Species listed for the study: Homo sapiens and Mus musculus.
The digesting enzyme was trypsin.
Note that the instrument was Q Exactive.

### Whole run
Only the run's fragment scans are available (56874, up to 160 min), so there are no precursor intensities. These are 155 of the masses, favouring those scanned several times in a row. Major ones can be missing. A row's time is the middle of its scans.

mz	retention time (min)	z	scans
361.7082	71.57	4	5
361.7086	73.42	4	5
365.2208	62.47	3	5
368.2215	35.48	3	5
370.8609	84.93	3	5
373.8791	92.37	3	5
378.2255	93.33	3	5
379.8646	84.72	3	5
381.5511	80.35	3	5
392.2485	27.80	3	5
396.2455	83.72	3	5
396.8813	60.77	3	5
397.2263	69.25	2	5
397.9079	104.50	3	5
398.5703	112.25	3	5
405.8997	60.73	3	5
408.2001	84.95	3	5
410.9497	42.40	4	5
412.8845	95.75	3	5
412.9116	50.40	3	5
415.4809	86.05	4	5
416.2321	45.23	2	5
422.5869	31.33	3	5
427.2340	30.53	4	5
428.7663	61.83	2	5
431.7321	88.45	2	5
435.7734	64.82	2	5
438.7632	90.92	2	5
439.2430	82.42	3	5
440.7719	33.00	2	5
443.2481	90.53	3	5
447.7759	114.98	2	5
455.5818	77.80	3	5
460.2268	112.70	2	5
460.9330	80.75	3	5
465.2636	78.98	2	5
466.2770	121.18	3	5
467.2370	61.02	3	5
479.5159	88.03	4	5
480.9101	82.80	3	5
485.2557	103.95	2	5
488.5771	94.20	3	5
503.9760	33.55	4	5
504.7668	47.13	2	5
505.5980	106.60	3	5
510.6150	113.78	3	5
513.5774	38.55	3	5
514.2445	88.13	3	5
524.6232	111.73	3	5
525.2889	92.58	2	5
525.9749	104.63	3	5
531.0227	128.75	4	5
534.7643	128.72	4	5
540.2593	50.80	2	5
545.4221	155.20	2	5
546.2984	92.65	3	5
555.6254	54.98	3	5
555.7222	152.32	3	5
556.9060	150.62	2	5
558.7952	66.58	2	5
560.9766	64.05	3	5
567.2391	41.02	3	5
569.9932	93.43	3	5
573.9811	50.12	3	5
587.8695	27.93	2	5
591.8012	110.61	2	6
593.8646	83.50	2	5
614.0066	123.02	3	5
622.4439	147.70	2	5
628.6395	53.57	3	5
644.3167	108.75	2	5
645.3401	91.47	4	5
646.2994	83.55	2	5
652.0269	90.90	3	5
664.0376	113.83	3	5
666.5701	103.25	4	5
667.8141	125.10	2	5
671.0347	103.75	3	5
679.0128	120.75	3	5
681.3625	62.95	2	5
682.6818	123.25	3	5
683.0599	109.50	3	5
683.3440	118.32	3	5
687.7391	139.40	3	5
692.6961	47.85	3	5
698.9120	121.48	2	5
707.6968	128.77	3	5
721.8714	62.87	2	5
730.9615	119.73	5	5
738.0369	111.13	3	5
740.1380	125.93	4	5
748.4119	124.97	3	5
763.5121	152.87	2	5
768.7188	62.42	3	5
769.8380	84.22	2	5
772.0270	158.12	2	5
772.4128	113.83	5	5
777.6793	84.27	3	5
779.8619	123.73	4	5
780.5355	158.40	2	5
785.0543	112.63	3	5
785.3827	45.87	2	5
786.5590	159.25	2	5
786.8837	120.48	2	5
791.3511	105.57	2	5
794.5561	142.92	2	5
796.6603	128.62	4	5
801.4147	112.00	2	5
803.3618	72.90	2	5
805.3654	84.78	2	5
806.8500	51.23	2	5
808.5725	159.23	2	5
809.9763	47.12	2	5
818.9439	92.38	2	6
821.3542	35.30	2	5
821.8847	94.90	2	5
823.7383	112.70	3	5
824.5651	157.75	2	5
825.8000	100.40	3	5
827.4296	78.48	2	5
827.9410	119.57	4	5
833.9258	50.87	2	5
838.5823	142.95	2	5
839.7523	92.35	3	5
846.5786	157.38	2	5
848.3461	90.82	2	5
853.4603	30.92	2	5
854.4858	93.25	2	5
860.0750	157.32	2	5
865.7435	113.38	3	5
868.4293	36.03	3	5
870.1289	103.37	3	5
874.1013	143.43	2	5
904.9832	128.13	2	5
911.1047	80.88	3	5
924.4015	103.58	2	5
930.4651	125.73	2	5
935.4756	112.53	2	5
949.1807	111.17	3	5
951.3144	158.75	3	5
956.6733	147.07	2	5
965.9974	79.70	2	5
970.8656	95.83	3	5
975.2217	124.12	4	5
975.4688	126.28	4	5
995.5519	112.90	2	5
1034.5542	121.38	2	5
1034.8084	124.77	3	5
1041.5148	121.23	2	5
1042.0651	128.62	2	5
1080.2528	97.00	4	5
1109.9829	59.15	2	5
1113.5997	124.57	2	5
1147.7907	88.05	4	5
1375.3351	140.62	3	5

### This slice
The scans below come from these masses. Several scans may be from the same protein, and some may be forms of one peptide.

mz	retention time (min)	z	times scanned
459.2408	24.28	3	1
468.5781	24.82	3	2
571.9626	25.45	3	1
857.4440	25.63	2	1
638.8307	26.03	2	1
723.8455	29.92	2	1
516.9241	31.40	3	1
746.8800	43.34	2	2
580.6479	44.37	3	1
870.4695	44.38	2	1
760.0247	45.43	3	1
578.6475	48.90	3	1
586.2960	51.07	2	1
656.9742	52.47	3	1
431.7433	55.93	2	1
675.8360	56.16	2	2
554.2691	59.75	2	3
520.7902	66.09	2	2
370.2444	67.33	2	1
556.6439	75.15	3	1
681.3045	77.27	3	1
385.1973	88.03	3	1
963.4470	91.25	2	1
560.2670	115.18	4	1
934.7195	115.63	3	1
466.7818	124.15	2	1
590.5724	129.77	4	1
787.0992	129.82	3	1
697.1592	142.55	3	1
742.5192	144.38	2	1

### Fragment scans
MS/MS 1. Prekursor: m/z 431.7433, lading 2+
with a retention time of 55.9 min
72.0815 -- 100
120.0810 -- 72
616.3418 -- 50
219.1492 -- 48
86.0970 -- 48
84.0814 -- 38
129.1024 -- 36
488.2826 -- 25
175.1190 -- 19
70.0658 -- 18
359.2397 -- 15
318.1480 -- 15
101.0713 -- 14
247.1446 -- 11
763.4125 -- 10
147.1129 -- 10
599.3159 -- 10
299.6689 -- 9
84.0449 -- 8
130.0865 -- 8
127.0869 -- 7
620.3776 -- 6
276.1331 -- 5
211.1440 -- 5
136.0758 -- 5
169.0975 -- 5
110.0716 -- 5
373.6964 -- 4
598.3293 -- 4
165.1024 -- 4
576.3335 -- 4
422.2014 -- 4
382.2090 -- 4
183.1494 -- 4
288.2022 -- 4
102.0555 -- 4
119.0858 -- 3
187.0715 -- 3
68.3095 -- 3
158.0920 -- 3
Assignment: VFQEALR
ID confidence: 99%
Protein: Protein unc-45 homolog A (UNC45A, Q9H3U1)
Interpreted peaks: y_1 = 175.12; y_2 = 288.20; y_3 = 359.24; y_4 = 488.28; y_5 = 616.34; y_6 = 763.41; y_6++ = 382.21; b_2 = 247.14; y_1-NH3 = 158.09; y_5-H2O = 598.33; y_5-NH3 = 599.32; y_5-H2O++ = 299.67; y_6-NH3++ = 373.70; a_2 = 219.15; internal FQ = 276.13; imm(V) = 72.08; imm(E-H2O) = 84.04; imm(L/I) = 86.10; imm(Q) = 101.07; imm(E) = 102.06; imm(F) = 120.08

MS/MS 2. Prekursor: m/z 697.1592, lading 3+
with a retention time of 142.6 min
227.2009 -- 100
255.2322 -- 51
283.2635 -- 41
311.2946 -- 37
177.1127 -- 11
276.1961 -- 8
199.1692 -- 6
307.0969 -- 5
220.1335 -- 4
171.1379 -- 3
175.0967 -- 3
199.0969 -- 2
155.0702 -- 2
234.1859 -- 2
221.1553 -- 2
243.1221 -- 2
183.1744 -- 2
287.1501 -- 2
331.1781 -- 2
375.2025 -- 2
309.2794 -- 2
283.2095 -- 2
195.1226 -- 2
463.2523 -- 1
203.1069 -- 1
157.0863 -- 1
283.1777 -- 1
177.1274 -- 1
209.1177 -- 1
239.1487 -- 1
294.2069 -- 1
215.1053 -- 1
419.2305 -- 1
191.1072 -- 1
Assignment: not identified

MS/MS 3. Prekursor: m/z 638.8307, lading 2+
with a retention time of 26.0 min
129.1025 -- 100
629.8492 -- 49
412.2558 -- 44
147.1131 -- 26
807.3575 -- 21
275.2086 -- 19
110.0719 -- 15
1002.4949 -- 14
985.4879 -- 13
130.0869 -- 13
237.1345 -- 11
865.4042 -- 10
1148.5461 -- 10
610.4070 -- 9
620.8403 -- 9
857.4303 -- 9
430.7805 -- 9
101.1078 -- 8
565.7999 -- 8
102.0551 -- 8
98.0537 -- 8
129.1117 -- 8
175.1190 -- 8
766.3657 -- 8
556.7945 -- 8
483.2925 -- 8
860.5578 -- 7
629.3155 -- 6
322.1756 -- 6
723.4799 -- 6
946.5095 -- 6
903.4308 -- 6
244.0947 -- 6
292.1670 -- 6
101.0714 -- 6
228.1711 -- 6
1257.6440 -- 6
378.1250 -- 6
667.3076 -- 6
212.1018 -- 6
Assignment: KYQASSEAPPAK
ID confidence: 99%
Protein: ATP-dependent DNA helicase DDX31 (DDX31, Q9H8H2)
Interpreted peaks: y_1 = 147.11; y_4 = 412.26; y_5 = 483.29; y_9 = 857.43; y_10 = 985.49; y_11 = 1148.55; b_2 = 292.17; b_8 = 865.40; y_1-H2O = 129.10; y_1-NH3 = 130.09; a_1 = 101.11; imm(Q) = 101.07; imm(E) = 102.06
Likely co-fragmented peptide: ETGEHLVHVKK (2+, m/z 638.85): y_2 = 275.21; y_5 = 610.41; b_6 = 667.31; b_8 = 903.43; b_9 = 1002.49

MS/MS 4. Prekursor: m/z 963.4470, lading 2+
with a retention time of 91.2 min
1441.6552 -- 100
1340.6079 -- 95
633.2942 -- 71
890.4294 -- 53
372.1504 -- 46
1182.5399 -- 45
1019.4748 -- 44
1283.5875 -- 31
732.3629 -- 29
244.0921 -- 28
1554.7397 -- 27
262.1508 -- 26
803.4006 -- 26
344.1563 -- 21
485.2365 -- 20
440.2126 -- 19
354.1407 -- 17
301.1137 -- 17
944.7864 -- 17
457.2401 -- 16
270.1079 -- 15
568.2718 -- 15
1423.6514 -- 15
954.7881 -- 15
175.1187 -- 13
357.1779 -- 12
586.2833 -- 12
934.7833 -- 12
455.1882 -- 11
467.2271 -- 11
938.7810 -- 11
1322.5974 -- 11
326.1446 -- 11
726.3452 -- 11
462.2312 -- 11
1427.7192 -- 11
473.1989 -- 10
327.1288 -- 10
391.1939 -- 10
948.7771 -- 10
Assignment: QDQLQLLM(ox)EEQDLER with a sodium ion in place of a proton (+21.982 Da); the site is not settled
ID confidence: 40%
Protein: EH domain-binding protein 1-like protein 1 (EHBP1L1, Q8N3D4), if the peptide is right
Interpreted peaks: y_1 = 175.12; y_2 = 326.14; y_11 = 1441.66; y_12 = 1554.74; b_2 = 244.09; b_3 = 372.15; b_4 = 485.24; y_11-H2O = 1423.65; b_3-H2O = 354.14; b_4-H2O = 467.23; a_3 = 344.16; a_4 = 457.24; internal DQL = 357.18

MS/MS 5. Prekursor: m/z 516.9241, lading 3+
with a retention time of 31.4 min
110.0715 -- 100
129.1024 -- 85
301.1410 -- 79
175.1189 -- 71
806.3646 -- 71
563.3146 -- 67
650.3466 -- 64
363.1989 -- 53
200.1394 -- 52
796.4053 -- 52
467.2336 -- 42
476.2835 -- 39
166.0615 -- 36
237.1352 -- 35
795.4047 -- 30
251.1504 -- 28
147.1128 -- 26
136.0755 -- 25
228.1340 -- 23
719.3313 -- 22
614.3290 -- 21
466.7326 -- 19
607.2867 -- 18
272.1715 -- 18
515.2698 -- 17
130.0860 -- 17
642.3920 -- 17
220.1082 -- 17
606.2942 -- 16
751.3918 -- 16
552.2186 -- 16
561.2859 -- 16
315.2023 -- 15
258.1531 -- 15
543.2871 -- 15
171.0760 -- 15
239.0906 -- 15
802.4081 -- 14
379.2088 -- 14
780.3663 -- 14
Assignment: LHQSASSSTSSLSTR
ID confidence: 99%
Protein: Rho guanine nucleotide exchange factor 11 (ARHGEF11, O15085)
Interpreted peaks: y_1 = 175.12; y_3 = 363.20; y_4 = 476.28; y_5 = 563.31; y_6 = 650.35; y_7 = 751.39; b_2 = 251.15; b_3 = 379.21; y_2-H2O = 258.15; b_6-H2O = 606.29; b_6-NH3 = 607.29; b_8-H2O = 780.37; imm(H) = 110.07

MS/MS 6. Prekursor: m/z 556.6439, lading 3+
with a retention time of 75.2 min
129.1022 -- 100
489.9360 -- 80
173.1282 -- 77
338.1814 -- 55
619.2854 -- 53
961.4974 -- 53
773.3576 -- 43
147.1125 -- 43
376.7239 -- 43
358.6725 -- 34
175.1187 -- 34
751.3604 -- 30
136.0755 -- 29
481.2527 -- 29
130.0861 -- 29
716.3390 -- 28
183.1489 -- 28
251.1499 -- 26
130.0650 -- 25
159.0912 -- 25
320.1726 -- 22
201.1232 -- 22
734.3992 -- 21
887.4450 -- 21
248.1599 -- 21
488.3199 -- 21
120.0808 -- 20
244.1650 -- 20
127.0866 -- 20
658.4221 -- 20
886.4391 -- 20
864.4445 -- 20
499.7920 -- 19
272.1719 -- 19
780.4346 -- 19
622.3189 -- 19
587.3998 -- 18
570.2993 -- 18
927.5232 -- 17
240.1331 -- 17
Assignment: SLHLQKPLESTWTK
ID confidence: 99%
Protein: U3 small nucleolar RNA-associated protein 25 homolog (UTP25, Q68CQ4)
Interpreted peaks: y_1 = 147.11; y_2 = 248.16; y_5 = 622.32; y_6 = 751.36; y_7 = 864.44; y_8 = 961.50; y_8++ = 481.25; y_12++ = 734.40; y_12+++ = 489.94; b_2 = 201.12; b_3 = 338.18; y_1-H2O = 129.10; y_1-NH3 = 130.09; b_3-H2O = 320.17; a_2 = 173.13; imm(W) = 159.09
Likely co-fragmented peptide: VGERQPLLGPPESMR (3+, m/z 555.96): y_1 = 175.12; b_5 = 570.30; y_5 = 619.29; y_6 = 716.34; y_7 = 773.36; b_7 = 780.43; y_8 = 886.44

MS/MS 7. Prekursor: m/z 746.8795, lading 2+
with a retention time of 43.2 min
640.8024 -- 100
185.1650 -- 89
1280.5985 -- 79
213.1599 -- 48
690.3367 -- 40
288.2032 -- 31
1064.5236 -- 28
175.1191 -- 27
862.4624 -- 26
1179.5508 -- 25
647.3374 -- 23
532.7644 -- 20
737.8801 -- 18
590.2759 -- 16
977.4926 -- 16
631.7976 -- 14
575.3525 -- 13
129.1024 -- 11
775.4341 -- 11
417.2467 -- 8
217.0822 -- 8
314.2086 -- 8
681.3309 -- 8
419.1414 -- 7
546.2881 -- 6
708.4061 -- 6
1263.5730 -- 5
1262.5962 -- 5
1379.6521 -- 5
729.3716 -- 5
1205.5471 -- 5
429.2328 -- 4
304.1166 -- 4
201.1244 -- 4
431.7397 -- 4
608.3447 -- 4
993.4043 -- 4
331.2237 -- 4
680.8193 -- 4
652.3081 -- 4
Assignment: IVTDSDSKTEELR
ID confidence: 99%
Protein: STE20-like serine/threonine-protein kinase (SLK, Q9H2G2)
Interpreted peaks: y_1 = 175.12; y_2 = 288.20; y_3 = 417.25; y_4 = 546.29; y_5 = 647.34; y_6 = 775.43; y_7 = 862.46; y_7++ = 431.74; y_8 = 977.49; y_9 = 1064.52; y_9++ = 532.76; y_10 = 1179.55; y_10++ = 590.28; y_11 = 1280.60; y_11++ = 640.80; y_12++ = 690.34; b_2 = 213.16; b_3 = 314.21; b_4 = 429.23; b_11 = 1205.55; y_11-H2O = 1262.60; y_11-NH3 = 1263.57; y_11-H2O++ = 631.80; y_12-H2O++ = 681.33; a_2 = 185.17; parent-H2O++ = 737.88; internal VT = 201.12; internal TD = 217.08; internal TDS = 304.12; internal TDSD = 419.14

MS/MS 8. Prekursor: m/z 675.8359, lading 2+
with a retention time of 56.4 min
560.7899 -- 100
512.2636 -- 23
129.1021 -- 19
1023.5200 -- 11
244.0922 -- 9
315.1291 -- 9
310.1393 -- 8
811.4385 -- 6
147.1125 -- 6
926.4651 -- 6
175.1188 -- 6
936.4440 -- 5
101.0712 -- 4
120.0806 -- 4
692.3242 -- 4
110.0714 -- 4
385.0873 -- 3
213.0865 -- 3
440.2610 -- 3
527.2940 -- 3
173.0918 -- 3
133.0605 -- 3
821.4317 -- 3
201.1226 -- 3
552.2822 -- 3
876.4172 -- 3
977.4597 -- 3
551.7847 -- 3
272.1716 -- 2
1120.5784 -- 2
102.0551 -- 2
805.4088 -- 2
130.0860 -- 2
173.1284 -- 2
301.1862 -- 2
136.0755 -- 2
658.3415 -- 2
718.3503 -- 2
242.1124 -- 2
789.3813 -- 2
Assignment: ETPPN(deam)GNLSPAPR
ID confidence: 98%
Protein: Protein PRRC2A (PRRC2A, P48634)
Interpreted peaks: y_1 = 175.12; y_2 = 272.17; y_4 = 440.26; y_5 = 527.29; y_8 = 811.44; y_9 = 926.47; y_10 = 1023.52; y_10++ = 512.26; y_11 = 1120.58; y_11++ = 560.79; y_11-H2O++ = 551.78; y_11-NH3++ = 552.28; b_2-H2O = 213.09; b_3-H2O = 310.14; a_1 = 102.06; internal LS-CO = 173.13; internal LS = 201.12

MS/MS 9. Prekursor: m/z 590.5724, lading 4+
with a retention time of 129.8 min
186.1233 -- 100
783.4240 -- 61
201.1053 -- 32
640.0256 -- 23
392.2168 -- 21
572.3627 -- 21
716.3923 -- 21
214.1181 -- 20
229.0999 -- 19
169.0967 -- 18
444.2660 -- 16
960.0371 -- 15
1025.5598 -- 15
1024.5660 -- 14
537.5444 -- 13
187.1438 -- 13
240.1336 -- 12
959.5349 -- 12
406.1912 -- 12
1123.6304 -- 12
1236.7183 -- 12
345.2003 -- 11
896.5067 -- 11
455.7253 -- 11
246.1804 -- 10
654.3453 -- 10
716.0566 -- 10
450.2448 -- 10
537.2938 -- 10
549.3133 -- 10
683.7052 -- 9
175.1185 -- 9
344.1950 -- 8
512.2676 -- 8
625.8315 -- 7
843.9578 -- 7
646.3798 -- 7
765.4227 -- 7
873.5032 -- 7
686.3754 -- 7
Assignment: NVPMTGSISHVLVQLPHVFQR
ID confidence: 99%
Protein: U3 small nucleolar RNA-associated protein 25 homolog (UTP25, Q68CQ4)
Interpreted peaks: y_1 = 175.12; y_3 = 450.24; y_4 = 549.31; y_5 = 686.38; y_6 = 783.42; y_6++ = 392.22; y_7 = 896.51; y_8 = 1024.57; y_9 = 1123.63; y_10 = 1236.72; y_17++ = 959.53; y_17+++ = 640.03; y_18+++ = 683.71; y_19+++ = 716.06; y_19++++ = 537.29; b_2 = 214.12; a_2 = 186.12; internal PM-CO = 201.11; internal PM = 229.10; y_19++++ 13C = 537.54; y_19+++ 13C = 716.39; y_17++ 13C = 960.04

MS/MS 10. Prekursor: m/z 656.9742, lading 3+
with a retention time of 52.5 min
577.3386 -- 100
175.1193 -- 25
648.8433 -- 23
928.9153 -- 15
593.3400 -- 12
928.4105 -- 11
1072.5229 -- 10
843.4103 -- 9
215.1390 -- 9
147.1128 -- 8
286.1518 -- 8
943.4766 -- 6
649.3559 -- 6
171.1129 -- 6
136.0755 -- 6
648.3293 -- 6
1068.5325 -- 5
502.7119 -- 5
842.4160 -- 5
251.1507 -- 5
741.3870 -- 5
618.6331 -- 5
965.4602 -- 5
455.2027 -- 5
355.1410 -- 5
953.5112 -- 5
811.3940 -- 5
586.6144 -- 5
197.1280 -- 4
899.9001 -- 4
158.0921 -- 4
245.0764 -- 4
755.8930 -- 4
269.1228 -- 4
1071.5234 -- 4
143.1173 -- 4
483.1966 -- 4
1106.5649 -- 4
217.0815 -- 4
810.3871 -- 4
Assignment: LGDEDEEIDGDTNKYKK
ID confidence: 90%
Protein: DNA polymerase alpha catalytic subunit (POLA1, P09884)
Interpreted peaks: y_1 = 147.11; y_8 = 953.51; y_9 = 1068.53; y_15++ = 899.90; y_16++ = 928.41; b_2 = 171.11; a_2 = 143.12; imm(Y) = 136.08; y_16++ 13C = 928.92

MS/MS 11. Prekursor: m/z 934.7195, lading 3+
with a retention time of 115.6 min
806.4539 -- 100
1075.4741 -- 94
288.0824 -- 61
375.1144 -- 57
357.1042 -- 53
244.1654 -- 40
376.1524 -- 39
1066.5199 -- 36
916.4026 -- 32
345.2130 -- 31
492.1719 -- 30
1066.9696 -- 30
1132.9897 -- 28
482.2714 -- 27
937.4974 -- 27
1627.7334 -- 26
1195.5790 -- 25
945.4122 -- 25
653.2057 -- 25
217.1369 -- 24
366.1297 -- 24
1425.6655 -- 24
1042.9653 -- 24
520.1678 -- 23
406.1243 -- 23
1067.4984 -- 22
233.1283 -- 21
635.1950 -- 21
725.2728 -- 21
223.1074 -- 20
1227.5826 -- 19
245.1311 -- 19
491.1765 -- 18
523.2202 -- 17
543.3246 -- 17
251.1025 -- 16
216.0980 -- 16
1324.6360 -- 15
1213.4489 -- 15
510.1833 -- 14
Assignment: DGDSYDPYDFSDTEEEMPQVHTPK
ID confidence: 99%
Protein: DNA replication licensing factor MCM3 (MCM3, P25205)
Interpreted peaks: y_2 = 244.17; y_3 = 345.21; y_4 = 482.27; y_7 = 806.45; y_8 = 937.50; y_10 = 1195.58; y_11 = 1324.64; y_12 = 1425.67; y_14 = 1627.73; y_16++ = 945.41; y_18++ = 1075.47; y_19++ = 1132.99; b_3 = 288.08; b_4 = 375.11; b_6 = 653.21; y_4-NH3++ = 233.13; y_18-NH3++ = 1066.97; b_4-H2O = 357.10; b_5-H2O = 520.17; b_6-H2O = 635.20; internal SY-CO = 223.11; internal SY = 251.10; internal DSY = 366.13; internal YDP = 376.15; internal DPYD = 491.18; internal PYDF = 523.22; internal PYDFSD = 725.27

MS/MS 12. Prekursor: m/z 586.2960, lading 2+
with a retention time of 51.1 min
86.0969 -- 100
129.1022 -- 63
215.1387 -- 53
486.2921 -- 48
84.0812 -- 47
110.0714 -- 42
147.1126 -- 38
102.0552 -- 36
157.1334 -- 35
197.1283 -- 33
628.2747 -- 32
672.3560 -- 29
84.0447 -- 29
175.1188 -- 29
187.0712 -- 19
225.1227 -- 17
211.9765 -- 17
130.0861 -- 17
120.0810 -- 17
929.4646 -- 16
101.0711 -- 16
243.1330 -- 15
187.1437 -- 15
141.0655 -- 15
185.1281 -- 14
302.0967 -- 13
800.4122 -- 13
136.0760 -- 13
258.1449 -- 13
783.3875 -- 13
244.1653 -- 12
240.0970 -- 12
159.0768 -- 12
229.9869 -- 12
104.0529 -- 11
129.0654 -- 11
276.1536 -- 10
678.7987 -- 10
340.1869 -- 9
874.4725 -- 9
Assignment: ELEQGEPLEK
ID confidence: 98%
Protein: Fermitin family homolog 1 (FERMT1, Q9BQL6)
Interpreted peaks: y_1 = 147.11; y_2 = 276.15; y_4 = 486.29; y_6 = 672.36; y_7 = 800.41; y_8 = 929.46; b_2 = 243.13; y_1-H2O = 129.10; y_1-NH3 = 130.09; y_2-H2O = 258.14; y_7-NH3 = 783.39; b_2-H2O = 225.12; a_1 = 102.06; a_2 = 215.14; internal GE-CO = 159.08; internal GE = 187.07; internal EPL = 340.19; imm(E-H2O) = 84.04; imm(K-NH3) = 84.08; imm(L/I) = 86.10; imm(Q) = 101.07

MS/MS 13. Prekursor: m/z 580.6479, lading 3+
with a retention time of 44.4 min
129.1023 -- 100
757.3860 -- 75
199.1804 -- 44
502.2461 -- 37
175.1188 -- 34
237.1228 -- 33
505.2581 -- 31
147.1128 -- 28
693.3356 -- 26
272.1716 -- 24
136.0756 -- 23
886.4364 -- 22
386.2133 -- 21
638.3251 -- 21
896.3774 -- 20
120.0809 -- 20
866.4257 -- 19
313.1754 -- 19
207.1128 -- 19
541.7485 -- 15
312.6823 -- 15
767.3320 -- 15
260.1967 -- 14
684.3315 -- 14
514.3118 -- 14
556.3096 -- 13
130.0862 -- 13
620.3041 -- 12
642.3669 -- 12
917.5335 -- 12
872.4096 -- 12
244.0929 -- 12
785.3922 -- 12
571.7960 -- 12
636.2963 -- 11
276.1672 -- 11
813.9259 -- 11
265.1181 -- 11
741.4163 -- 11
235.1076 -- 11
Assignment: LLKEQEIEDQKNPR
ID confidence: 99%
Protein: Serine palmitoyltransferase 1 (SPTLC1, O15269)
Interpreted peaks: y_1 = 175.12; y_2 = 272.17; y_3 = 386.21; y_4 = 514.31; y_5 = 642.37; y_7 = 886.44; y_11++ = 693.34; y_12+++ = 505.26; y_13++ = 813.93; b_6 = 741.42; y_5-NH3++ = 313.18; y_10-NH3++ = 620.30; y_11-H2O++ = 684.33; a_2 = 199.18

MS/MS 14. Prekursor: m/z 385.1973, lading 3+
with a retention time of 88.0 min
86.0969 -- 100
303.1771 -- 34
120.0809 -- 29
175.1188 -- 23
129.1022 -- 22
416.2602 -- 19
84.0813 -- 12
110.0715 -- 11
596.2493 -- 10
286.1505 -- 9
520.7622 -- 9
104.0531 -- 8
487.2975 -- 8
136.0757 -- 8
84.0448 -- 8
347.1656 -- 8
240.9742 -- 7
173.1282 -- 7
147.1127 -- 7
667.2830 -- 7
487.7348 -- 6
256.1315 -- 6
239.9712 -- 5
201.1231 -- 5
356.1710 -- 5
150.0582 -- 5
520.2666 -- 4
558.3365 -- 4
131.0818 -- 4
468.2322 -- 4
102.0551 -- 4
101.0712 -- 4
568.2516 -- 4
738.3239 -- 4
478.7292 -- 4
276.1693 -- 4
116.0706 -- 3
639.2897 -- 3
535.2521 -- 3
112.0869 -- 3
Assignment: HLDMGSPQLR
ID confidence: 55%
Also possible: HLDMGSPLQR, 5%
The order of two neighbouring residues is in doubt.
Protein: Centrosomal protein of 68 kDa (CEP68, Q76N32), if the peptide is right
Interpreted peaks under the best match: y_1 = 175.12; y_3 = 416.26; b_7 = 738.32; imm(Q-NH3) = 84.04; imm(L/I) = 86.10; imm(Q) = 101.07; imm(M) = 104.05; imm(H) = 110.07; imm(R-NH3) = 112.09

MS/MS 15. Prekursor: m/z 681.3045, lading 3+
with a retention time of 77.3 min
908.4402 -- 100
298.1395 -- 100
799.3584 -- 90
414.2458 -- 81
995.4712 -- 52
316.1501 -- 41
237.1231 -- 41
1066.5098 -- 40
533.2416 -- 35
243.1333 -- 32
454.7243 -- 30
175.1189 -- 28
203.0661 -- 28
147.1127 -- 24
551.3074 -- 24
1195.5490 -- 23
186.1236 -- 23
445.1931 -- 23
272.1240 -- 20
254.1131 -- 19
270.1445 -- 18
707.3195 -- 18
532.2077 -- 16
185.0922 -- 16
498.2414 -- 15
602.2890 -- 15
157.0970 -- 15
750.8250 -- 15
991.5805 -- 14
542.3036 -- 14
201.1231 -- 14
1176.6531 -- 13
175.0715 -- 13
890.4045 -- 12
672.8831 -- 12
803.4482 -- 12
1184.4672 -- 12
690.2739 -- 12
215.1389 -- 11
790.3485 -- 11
Assignment: DSLEPSSMEASPEMHPAAR
ID confidence: 99%
Protein: Brain-enriched guanylate kinase-associated protein (BEGAIN, Q9BUH8)
Interpreted peaks: y_1 = 175.12; y_4 = 414.25; y_5 = 551.31; y_8 = 908.44; y_8++ = 454.72; y_9 = 995.47; y_9++ = 498.24; y_10 = 1066.51; y_11 = 1195.55; y_13++ = 707.32; y_14++ = 750.83; y_15++ = 799.36; b_2 = 203.07; b_3 = 316.15; b_4 = 445.19; y_15-H2O++ = 790.35; b_3-H2O = 298.14; a_2 = 175.07; internal PS-CO = 157.10; internal PS = 185.09; internal SL = 201.12; internal LE-CO = 215.14; internal LE = 243.13; internal PSS-H2O = 254.11; internal PSS = 272.12; internal PSSME = 532.21

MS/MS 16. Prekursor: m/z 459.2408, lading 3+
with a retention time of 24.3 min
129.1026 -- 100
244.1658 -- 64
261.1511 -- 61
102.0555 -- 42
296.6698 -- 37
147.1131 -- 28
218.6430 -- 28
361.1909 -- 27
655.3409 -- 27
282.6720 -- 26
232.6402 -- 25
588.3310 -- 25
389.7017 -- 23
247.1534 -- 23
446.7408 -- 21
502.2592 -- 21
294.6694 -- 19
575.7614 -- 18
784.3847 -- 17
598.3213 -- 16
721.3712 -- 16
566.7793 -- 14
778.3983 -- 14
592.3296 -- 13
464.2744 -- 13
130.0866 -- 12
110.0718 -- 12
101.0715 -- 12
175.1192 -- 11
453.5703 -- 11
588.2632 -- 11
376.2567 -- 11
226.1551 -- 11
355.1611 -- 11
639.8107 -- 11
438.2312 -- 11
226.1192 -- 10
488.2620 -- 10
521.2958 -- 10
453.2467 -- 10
Assignment: LRGHGAEGPQEPK
ID confidence: 99%
Protein: EH domain-binding protein 1-like protein 1 (EHBP1L1, Q8N3D4)
Interpreted peaks: y_1 = 147.11; y_2 = 244.17; y_5 = 598.32; y_6 = 655.34; y_7 = 784.38; b_4 = 464.27; b_4++ = 232.64; b_5 = 521.30; b_5++ = 261.15; b_6 = 592.33; b_6++ = 296.67; b_7 = 721.37; b_7++ = 361.19; b_8 = 778.40; b_8++ = 389.70; b_9++ = 438.23; b_10++ = 502.26; b_11++ = 566.78; y_1-H2O = 129.10; y_1-NH3 = 130.09; y_2-H2O = 226.16; parent-NH3+++ = 453.57; internal PQ = 226.12; internal PQE = 355.16; imm(Q) = 101.07; imm(E) = 102.06; imm(H) = 110.07

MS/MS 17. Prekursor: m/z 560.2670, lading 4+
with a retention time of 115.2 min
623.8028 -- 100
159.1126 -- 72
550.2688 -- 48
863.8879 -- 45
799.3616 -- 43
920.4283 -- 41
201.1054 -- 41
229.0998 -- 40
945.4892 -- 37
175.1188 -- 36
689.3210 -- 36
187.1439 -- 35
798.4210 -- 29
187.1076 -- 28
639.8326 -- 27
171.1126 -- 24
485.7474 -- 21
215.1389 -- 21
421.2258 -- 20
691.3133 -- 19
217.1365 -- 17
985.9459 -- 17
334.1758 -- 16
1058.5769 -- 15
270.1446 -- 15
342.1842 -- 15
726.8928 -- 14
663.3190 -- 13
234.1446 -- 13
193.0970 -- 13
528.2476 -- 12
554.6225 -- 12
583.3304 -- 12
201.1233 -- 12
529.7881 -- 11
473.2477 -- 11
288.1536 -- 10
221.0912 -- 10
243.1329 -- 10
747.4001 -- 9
Assignment: AVPMIEGYMFEEHEMIRR
ID confidence: 99%
Protein: Protein unc-45 homolog A (UNC45A, Q9H3U1)
Interpreted peaks: y_1 = 175.12; y_6++ = 421.23; y_7++ = 485.75; y_8++ = 550.27; y_9++ = 623.80; y_10++ = 689.32; y_12++ = 799.36; y_13++ = 863.89; y_14++ = 920.43; y_15++ = 985.95; b_2 = 171.11; internal GY-CO = 193.10; internal PM-CO = 201.11; internal IE-CO = 215.14; internal GY = 221.09; internal PM = 229.10; internal IE = 243.13; internal PMI = 342.18; internal PMIEG = 528.25; internal PMIEGY = 691.31

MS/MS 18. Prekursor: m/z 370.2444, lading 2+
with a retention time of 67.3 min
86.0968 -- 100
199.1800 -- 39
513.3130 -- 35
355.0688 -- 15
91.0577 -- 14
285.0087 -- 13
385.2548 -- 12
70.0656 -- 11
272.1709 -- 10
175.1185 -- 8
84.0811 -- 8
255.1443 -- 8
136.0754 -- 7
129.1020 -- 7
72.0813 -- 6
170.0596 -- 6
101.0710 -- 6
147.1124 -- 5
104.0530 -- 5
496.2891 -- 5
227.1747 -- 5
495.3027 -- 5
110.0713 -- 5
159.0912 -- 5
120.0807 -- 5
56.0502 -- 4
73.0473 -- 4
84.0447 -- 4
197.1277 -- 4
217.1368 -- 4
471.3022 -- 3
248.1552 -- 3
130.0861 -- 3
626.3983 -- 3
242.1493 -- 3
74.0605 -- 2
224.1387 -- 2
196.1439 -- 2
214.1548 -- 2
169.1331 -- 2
Assignment: LGALLPR
ID confidence: 90%
Protein: Solute carrier family 45 member 3 (SLC45A3, Q96JT2) (or a close relative)
Interpreted peaks: y_1 = 175.12; y_2 = 272.17; y_3 = 385.25; y_6 = 626.40; b_3 = 242.15; y_2-NH3 = 255.14; b_3-H2O = 224.14; a_3 = 214.15; internal LL-CO = 199.18; internal LL = 227.17; imm(P) = 70.07; imm(L/I) = 86.10

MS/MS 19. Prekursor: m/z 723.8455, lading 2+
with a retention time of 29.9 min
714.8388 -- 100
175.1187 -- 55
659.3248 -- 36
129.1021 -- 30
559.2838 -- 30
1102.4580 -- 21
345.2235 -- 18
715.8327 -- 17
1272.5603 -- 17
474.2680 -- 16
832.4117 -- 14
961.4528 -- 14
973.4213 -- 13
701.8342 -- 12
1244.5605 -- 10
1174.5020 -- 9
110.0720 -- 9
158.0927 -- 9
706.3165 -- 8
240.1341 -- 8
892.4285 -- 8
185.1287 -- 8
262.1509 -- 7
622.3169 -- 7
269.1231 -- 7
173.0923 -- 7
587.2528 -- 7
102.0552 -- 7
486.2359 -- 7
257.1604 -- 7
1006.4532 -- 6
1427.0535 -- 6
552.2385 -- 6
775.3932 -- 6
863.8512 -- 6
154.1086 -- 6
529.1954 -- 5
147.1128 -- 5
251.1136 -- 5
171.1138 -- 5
Assignment: EAEREGATEEAVR
ID confidence: 99%
Protein: Methylthioribose-1-phosphate isomerase (MRI1, Q9BV20)
Interpreted peaks: y_1 = 175.12; y_3 = 345.22; y_4 = 474.27; y_7 = 775.39; y_8 = 832.41; y_9 = 961.45; y_10++ = 559.28; y_12++ = 659.32; b_4 = 486.24; b_9 = 973.42; b_10 = 1102.46; b_11++ = 587.25; b_12 = 1272.56; y_1-NH3 = 158.09; y_2-NH3 = 257.16; a_1 = 102.06; a_2 = 173.09; parent-H2O++ = 714.84; internal AV = 171.11

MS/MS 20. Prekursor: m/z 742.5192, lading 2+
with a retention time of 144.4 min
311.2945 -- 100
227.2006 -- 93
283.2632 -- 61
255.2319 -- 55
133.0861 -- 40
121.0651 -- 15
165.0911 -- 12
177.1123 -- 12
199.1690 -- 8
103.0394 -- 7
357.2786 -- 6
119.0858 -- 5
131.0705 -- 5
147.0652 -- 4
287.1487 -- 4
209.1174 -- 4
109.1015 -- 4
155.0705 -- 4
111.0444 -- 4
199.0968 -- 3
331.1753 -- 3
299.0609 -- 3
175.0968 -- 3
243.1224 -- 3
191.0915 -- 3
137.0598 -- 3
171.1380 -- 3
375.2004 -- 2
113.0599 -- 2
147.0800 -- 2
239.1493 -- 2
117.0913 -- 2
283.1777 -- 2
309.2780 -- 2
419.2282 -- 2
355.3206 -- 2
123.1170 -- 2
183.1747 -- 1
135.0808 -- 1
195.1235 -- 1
Assignment: none found

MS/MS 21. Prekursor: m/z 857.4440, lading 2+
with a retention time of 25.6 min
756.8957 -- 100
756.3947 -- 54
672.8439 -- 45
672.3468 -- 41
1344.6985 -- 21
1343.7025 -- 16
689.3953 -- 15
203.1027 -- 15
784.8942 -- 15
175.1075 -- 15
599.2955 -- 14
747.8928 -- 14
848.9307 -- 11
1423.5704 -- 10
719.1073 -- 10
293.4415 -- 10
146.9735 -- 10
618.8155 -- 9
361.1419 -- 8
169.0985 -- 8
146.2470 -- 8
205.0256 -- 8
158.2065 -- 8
Assignment: TTPAPVNQTDREKEK
ID confidence: 60%
Protein: Neuron navigator 1 (NAV1, Q8NEY1), if the peptide is right
Interpreted peaks: y_5 = 689.40; y_11 = 1343.70; y_11++ = 672.35; y_13++ = 756.39; b_2 = 203.10; a_2 = 175.11; parent-NH3++ = 848.93; y_11++ 13C = 672.84; y_11 13C = 1344.70

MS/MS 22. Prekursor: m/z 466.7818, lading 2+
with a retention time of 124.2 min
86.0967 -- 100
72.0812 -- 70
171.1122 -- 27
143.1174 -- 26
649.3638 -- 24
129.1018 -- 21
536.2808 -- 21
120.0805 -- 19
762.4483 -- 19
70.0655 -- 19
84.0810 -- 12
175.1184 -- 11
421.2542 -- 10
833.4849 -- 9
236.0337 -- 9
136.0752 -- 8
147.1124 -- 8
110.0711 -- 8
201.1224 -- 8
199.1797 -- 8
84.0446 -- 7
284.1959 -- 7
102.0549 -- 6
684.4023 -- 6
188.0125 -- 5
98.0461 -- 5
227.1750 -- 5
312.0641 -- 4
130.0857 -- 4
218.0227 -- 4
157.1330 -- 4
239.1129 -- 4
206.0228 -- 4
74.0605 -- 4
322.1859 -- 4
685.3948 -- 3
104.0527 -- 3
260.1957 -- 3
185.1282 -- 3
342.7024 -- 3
Assignment: VALLDVFR
ID confidence: 99%
Protein: DNA replication licensing factor MCM3 (MCM3, P25205)
Interpreted peaks: y_1 = 175.12; y_2 = 322.19; y_3 = 421.25; y_4 = 536.28; y_5 = 649.36; y_6 = 762.45; y_7 = 833.48; b_2 = 171.11; b_3 = 284.20; a_2 = 143.12; internal AL-CO = 157.13; internal AL = 185.13; internal LL-CO = 199.18; internal LL = 227.18; imm(V) = 72.08; imm(L/I) = 86.10; imm(F) = 120.08

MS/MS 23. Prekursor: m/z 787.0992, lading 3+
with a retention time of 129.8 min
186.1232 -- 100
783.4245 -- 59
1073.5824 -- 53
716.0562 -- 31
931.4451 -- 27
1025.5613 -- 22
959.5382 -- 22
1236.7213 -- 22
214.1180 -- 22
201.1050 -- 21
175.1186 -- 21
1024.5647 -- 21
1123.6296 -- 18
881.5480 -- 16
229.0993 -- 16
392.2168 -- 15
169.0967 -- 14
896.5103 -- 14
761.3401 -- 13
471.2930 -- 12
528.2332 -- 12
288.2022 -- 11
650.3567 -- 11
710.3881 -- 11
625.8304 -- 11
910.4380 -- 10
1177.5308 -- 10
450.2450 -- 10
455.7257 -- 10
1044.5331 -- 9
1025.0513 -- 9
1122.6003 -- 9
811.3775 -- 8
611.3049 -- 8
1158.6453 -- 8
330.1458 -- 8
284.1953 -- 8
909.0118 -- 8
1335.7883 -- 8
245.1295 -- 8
The same neutral mass as scan 9, at another charge and at about the same time. Recurring here: that scan's y_6, y_6++, y_7, y_8, y_9, y_10, y_17++ and y_19+++.
Assignment: NVPMTGSISHVLVQLPHVFQR
ID confidence: 90%
Protein: U3 small nucleolar RNA-associated protein 25 homolog (UTP25, Q68CQ4)
Interpreted peaks: y_1 = 175.12; y_3 = 450.25; y_6 = 783.42; y_6++ = 392.22; y_7 = 896.51; y_8 = 1024.56; y_9 = 1123.63; y_10 = 1236.72; y_11 = 1335.79; y_16++ = 909.01; y_17++ = 959.54; y_18++ = 1025.05; y_19++ = 1073.58; y_19+++ = 716.06; b_2 = 214.12; a_2 = 186.12; internal PM-CO = 201.11; internal PM = 229.10; internal PMT = 330.15; y_18++ 13C = 1025.56

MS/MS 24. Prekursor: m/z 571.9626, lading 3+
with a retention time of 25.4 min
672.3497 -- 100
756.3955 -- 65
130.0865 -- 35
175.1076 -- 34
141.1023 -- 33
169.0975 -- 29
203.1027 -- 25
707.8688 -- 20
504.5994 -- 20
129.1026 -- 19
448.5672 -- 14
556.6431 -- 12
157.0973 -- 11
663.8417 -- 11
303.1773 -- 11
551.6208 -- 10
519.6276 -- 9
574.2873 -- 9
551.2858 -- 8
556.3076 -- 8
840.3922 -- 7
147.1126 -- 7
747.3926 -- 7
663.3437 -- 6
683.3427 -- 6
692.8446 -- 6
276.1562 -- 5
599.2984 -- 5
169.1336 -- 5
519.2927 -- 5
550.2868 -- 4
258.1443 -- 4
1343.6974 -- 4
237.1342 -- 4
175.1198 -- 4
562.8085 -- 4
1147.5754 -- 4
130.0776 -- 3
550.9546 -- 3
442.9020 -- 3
Assignment: TTPAPVNQTDREKEK
ID confidence: 90%
Protein: Neuron navigator 1 (NAV1, Q8NEY1)
Interpreted peaks: y_1 = 147.11; y_2 = 276.16; y_9 = 1147.58; y_9++ = 574.29; y_11 = 1343.70; y_11++ = 672.35; y_12++ = 707.87; y_13++ = 756.40; y_13+++ = 504.60; b_2 = 203.10; y_1-H2O = 129.10; y_1-NH3 = 130.09; y_2-H2O = 258.14; y_11-NH3++ = 663.84; y_13-H2O++ = 747.39; b_7-H2O = 663.34; a_2 = 175.11; internal PA-CO = 141.10; internal PA = 169.10

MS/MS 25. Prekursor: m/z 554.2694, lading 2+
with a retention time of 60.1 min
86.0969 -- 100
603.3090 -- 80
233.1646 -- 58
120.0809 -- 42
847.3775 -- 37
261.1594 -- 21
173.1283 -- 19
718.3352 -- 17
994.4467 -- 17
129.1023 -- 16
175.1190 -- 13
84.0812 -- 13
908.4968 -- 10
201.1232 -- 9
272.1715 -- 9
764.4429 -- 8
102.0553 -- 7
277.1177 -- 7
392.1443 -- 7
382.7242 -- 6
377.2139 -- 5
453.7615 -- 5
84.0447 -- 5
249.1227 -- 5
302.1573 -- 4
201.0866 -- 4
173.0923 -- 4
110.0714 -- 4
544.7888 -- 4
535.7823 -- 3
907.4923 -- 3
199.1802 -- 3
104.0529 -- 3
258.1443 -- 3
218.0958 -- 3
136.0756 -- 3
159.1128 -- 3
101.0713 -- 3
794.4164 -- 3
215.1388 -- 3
Assignment: FEIDEVNNK
ID confidence: 90%
Protein: Sodium channel protein type 8 subunit alpha (Scn8a, Q9WTU3, Mus musculus)
Interpreted peaks: y_5 = 603.31; y_5++ = 302.16; y_6 = 718.34; b_2 = 277.12; b_7 = 847.38; y_1-H2O = 129.10; a_2 = 249.12; imm(E-H2O) = 84.04; imm(K-NH3) = 84.08; imm(L/I) = 86.10; imm(E) = 102.06; imm(F) = 120.08

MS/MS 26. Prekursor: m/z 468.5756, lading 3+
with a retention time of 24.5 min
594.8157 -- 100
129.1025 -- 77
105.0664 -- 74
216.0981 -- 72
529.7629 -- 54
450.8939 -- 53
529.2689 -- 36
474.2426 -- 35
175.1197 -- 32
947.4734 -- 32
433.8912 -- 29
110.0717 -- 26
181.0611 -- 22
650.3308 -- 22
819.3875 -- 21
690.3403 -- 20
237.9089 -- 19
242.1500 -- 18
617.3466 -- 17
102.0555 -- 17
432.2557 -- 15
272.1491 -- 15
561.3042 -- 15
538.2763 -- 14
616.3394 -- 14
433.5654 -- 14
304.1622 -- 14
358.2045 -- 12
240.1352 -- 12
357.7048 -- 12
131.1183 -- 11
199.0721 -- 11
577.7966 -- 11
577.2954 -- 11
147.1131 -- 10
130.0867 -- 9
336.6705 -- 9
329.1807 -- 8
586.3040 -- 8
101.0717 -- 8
Assignment: SQLQKEEEKER
ID confidence: 99%
Protein: Centrosomal protein of 89 kDa (CEP89, Q96ST8)
Interpreted peaks: y_1 = 175.12; y_2 = 304.16; y_3 = 432.26; y_4 = 561.30; y_5 = 690.34; y_6 = 819.39; y_7 = 947.47; y_7++ = 474.24; y_8++ = 538.28; y_9++ = 594.82; b_2 = 216.10; b_3 = 329.18; y_4-H2O++ = 272.15; y_5-H2O++ = 336.67; y_8-H2O++ = 529.27; y_8-NH3++ = 529.76; y_9-NH3++ = 586.30; y_10-NH3++ = 650.33; b_2-NH3 = 199.07; internal QL = 242.15; imm(Q) = 101.07; imm(E) = 102.06

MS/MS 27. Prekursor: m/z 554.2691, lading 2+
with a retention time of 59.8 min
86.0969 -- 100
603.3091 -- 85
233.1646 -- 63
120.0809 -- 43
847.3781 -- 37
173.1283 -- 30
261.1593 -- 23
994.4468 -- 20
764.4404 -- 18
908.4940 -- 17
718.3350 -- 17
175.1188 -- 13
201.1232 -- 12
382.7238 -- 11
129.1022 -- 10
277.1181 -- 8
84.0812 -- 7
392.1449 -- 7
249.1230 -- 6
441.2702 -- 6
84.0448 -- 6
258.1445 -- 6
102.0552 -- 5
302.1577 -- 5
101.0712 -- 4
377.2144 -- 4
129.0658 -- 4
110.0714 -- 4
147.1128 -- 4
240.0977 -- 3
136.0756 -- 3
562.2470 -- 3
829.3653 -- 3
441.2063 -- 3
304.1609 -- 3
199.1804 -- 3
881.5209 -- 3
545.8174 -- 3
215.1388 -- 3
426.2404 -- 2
The same precursor as scan 25 and at about the same time. The peaks in common include scan 25's b_2, b_7, y_5, y_5++ and y_6.
Assignment: FEIDEVNNK
ID confidence: 75%
Protein: Sodium channel protein type 8 subunit alpha (Scn8a, Q9WTU3, Mus musculus), if the peptide is right
Interpreted peaks: y_1 = 147.11; y_5 = 603.31; y_5++ = 302.16; y_6 = 718.34; b_2 = 277.12; b_7 = 847.38; y_1-H2O = 129.10; b_7-H2O = 829.37; a_2 = 249.12; imm(E-H2O) = 84.04; imm(K-NH3) = 84.08; imm(L/I) = 86.10; imm(E) = 102.06; imm(F) = 120.08

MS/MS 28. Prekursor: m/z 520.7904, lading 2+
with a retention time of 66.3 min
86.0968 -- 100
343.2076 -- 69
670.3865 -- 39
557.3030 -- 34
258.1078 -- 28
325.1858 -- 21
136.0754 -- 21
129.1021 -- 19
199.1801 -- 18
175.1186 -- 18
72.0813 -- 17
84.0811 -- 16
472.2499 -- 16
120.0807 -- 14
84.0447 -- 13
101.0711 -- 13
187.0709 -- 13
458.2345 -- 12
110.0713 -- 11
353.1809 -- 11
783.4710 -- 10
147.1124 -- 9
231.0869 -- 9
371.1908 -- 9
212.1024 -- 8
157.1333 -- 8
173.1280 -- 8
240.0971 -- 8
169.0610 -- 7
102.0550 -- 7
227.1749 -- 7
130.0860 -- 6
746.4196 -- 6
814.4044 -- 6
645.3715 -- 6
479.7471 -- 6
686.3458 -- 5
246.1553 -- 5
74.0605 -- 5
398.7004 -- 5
Assignment: EGAIIVDPAR
ID confidence: 99%
Protein: Protein unc-45 homolog A (UNC45A, Q9H3U1)
Interpreted peaks: y_1 = 175.12; y_2 = 246.16; y_3 = 343.21; y_4 = 458.23; y_5 = 557.30; y_6 = 670.39; y_7 = 783.47; b_2 = 187.07; b_3 = 258.11; b_4 = 371.19; b_2-H2O = 169.06; b_3-H2O = 240.10; b_4-H2O = 353.18; a_1 = 102.06; internal II-CO = 199.18; internal II = 227.17; imm(V) = 72.08; imm(E-H2O) = 84.04; imm(L/I) = 86.10

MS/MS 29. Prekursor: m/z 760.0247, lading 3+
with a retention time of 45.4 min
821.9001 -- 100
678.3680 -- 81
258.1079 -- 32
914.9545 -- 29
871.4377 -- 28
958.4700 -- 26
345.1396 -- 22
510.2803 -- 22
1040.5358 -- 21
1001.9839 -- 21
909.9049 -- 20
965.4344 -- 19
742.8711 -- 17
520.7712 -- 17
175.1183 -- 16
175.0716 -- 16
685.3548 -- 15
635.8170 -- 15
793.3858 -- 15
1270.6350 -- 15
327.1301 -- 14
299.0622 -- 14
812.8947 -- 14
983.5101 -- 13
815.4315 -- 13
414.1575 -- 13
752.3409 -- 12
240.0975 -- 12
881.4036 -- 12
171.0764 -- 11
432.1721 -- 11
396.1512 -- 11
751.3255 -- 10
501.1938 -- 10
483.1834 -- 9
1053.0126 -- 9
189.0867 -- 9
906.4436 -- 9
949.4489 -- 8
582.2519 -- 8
Assignment: SSTSSSVGTDVTEGPAHPAPHTR
ID confidence: 99%
Protein: Neuron navigator 1 (NAV1, Q8NEY1)
Interpreted peaks: y_1 = 175.12; y_4 = 510.28; y_6 = 678.37; y_7 = 815.43; y_9 = 983.51; y_10 = 1040.54; y_10++ = 520.77; y_12 = 1270.64; y_12++ = 635.82; y_13++ = 685.35; y_14++ = 742.87; y_15++ = 793.39; y_16++ = 821.90; y_17++ = 871.44; y_18++ = 914.95; y_19++ = 958.47; y_20++ = 1001.98; b_2 = 175.07; y_16-H2O++ = 812.89; y_18-NH3++ = 906.44; y_19-H2O++ = 949.45; b_3-H2O = 258.11; b_4-H2O = 345.14; b_5-H2O = 432.17; internal ST-H2O = 171.08; internal ST = 189.09

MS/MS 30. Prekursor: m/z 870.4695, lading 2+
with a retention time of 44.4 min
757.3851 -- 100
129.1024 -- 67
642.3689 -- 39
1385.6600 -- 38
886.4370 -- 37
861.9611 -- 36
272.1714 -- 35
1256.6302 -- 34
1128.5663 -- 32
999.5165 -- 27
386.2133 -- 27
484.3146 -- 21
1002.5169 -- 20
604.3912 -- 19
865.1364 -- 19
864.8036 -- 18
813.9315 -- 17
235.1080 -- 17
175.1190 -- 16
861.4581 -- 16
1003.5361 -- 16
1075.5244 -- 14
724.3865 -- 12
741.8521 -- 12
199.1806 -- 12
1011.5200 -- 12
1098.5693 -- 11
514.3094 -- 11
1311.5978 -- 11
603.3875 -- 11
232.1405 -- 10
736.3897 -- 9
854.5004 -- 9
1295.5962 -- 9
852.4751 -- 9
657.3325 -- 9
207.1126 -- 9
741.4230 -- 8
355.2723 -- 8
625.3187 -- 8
The same neutral mass as scan 13, in a different charge state and at about the same time. The peaks in common include scan 13's b_6, y_1, y_2, y_3, y_4, y_5, y_7 and y_13++.
Assignment: LLKEQEIEDQKNPR
ID confidence: 99%
Protein: Serine palmitoyltransferase 1 (SPTLC1, O15269)
Interpreted peaks: y_1 = 175.12; y_2 = 272.17; y_3 = 386.21; y_4 = 514.31; y_5 = 642.37; y_6 = 757.39; y_7 = 886.44; y_8 = 999.52; y_9 = 1128.57; y_10 = 1256.63; y_11 = 1385.66; y_13++ = 813.93; b_3 = 355.27; b_4 = 484.31; b_6 = 741.42; b_7 = 854.50; b_9 = 1098.57; b_6-NH3 = 724.39; a_2 = 199.18; parent-H2O++ = 861.46; parent-NH3++ = 861.96

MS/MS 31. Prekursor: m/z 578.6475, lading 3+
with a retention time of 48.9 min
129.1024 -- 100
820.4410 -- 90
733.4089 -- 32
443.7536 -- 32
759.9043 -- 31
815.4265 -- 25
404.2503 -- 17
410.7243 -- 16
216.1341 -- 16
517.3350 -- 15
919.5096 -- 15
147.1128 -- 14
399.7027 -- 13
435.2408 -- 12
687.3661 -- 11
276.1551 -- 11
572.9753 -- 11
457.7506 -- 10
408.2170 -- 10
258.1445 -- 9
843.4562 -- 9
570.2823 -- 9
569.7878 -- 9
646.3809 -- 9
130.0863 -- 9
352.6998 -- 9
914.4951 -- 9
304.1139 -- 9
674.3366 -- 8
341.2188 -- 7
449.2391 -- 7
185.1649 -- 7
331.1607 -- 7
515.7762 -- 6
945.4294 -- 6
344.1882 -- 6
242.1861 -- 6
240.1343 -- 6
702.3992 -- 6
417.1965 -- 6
Assignment: SKDTVSEDTIRLIEK
ID confidence: 90%
Interpreted peaks: y_1 = 147.11; y_2 = 276.16; y_13++ = 759.90; b_2 = 216.13; b_3 = 331.16; y_1-H2O = 129.10; y_1-NH3 = 130.09; y_2-H2O = 258.14; parent-NH3+++ = 572.98; internal TVSE = 417.20

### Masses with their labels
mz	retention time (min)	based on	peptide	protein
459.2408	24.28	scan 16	LRGHGAEGPQEPK	EHBP1L1
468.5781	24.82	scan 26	SQLQKEEEKER	CEP89
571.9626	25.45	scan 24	TTPAPVNQTDREKEK	NAV1
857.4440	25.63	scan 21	TTPAPVNQTDREKEK (uncertain)	NAV1, if the peptide is right
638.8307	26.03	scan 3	KYQASSEAPPAK	DDX31
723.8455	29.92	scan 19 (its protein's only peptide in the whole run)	EAEREGATEEAVR	MRI1 (rests on one peptide)
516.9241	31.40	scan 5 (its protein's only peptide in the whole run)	LHQSASSSTSSLSTR	ARHGEF11 (rests on one peptide)
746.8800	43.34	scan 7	IVTDSDSKTEELR	SLK
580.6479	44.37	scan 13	LLKEQEIEDQKNPR	SPTLC1
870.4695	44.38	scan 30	LLKEQEIEDQKNPR	SPTLC1
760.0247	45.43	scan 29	SSTSSSVGTDVTEGPAHPAPHTR	NAV1
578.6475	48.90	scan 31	SKDTVSEDTIRLIEK	-
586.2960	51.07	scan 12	ELEQGEPLEK	FERMT1
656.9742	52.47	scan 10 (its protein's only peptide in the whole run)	LGDEDEEIDGDTNKYKK	POLA1 (rests on one peptide)
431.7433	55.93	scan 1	VFQEALR	UNC45A
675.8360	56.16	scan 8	ETPPN(deam)GNLSPAPR	PRRC2A
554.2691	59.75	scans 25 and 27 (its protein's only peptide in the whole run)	FEIDEVNNK	Scn8a (rests on one peptide)
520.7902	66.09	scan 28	EGAIIVDPAR	UNC45A
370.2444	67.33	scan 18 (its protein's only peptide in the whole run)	LGALLPR	SLC45A3 (or a close relative) (rests on one peptide)
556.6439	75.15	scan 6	SLHLQKPLESTWTK	UTP25
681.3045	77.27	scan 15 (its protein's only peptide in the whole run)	DSLEPSSMEASPEMHPAAR	BEGAIN (rests on one peptide)
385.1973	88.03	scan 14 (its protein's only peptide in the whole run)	HLDMGSPQLR (uncertain)	CEP68, if the peptide is right (rests on one peptide)
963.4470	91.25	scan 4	QDQLQLLM(ox)EEQDLER plus a sodium ion in place of a proton (+21.982 Da), site not determined (only a guess)	EHBP1L1, if the peptide is right
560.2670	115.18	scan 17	AVPMIEGYMFEEHEMIRR	UNC45A
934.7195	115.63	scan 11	DGDSYDPYDFSDTEEEMPQVHTPK	MCM3
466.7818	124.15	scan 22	VALLDVFR	MCM3
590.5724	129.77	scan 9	NVPMTGSISHVLVQLPHVFQR	UTP25
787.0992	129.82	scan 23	NVPMTGSISHVLVQLPHVFQR	UTP25
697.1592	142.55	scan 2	no label	-
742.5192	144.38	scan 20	no label	-

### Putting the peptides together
- Scans 1, 17 and 28: 3 peptides of Protein unc-45 homolog A (UNC45A, Q9H3U1). These scans cover residues 127-133, 280-289 and 776-793 of its 944 residues.
- Scans 6, 9 and 23: 2 peptides of U3 small nucleolar RNA-associated protein 25 homolog (UTP25, Q68CQ4). These scans cover residues 246-259 and 561-581 of its 756 residues.
- Scans 11 and 22: 2 peptides of DNA replication licensing factor MCM3 (MCM3, P25205). These scans cover residues 701-724 and 749-756 of its 808 residues.
- Scans 24 and 29: 2 peptides of Neuron navigator 1 (NAV1, Q8NEY1). These scans cover residues 726-740 and 1270-1292 of its 1877 residues. Scan 21 may belong here too.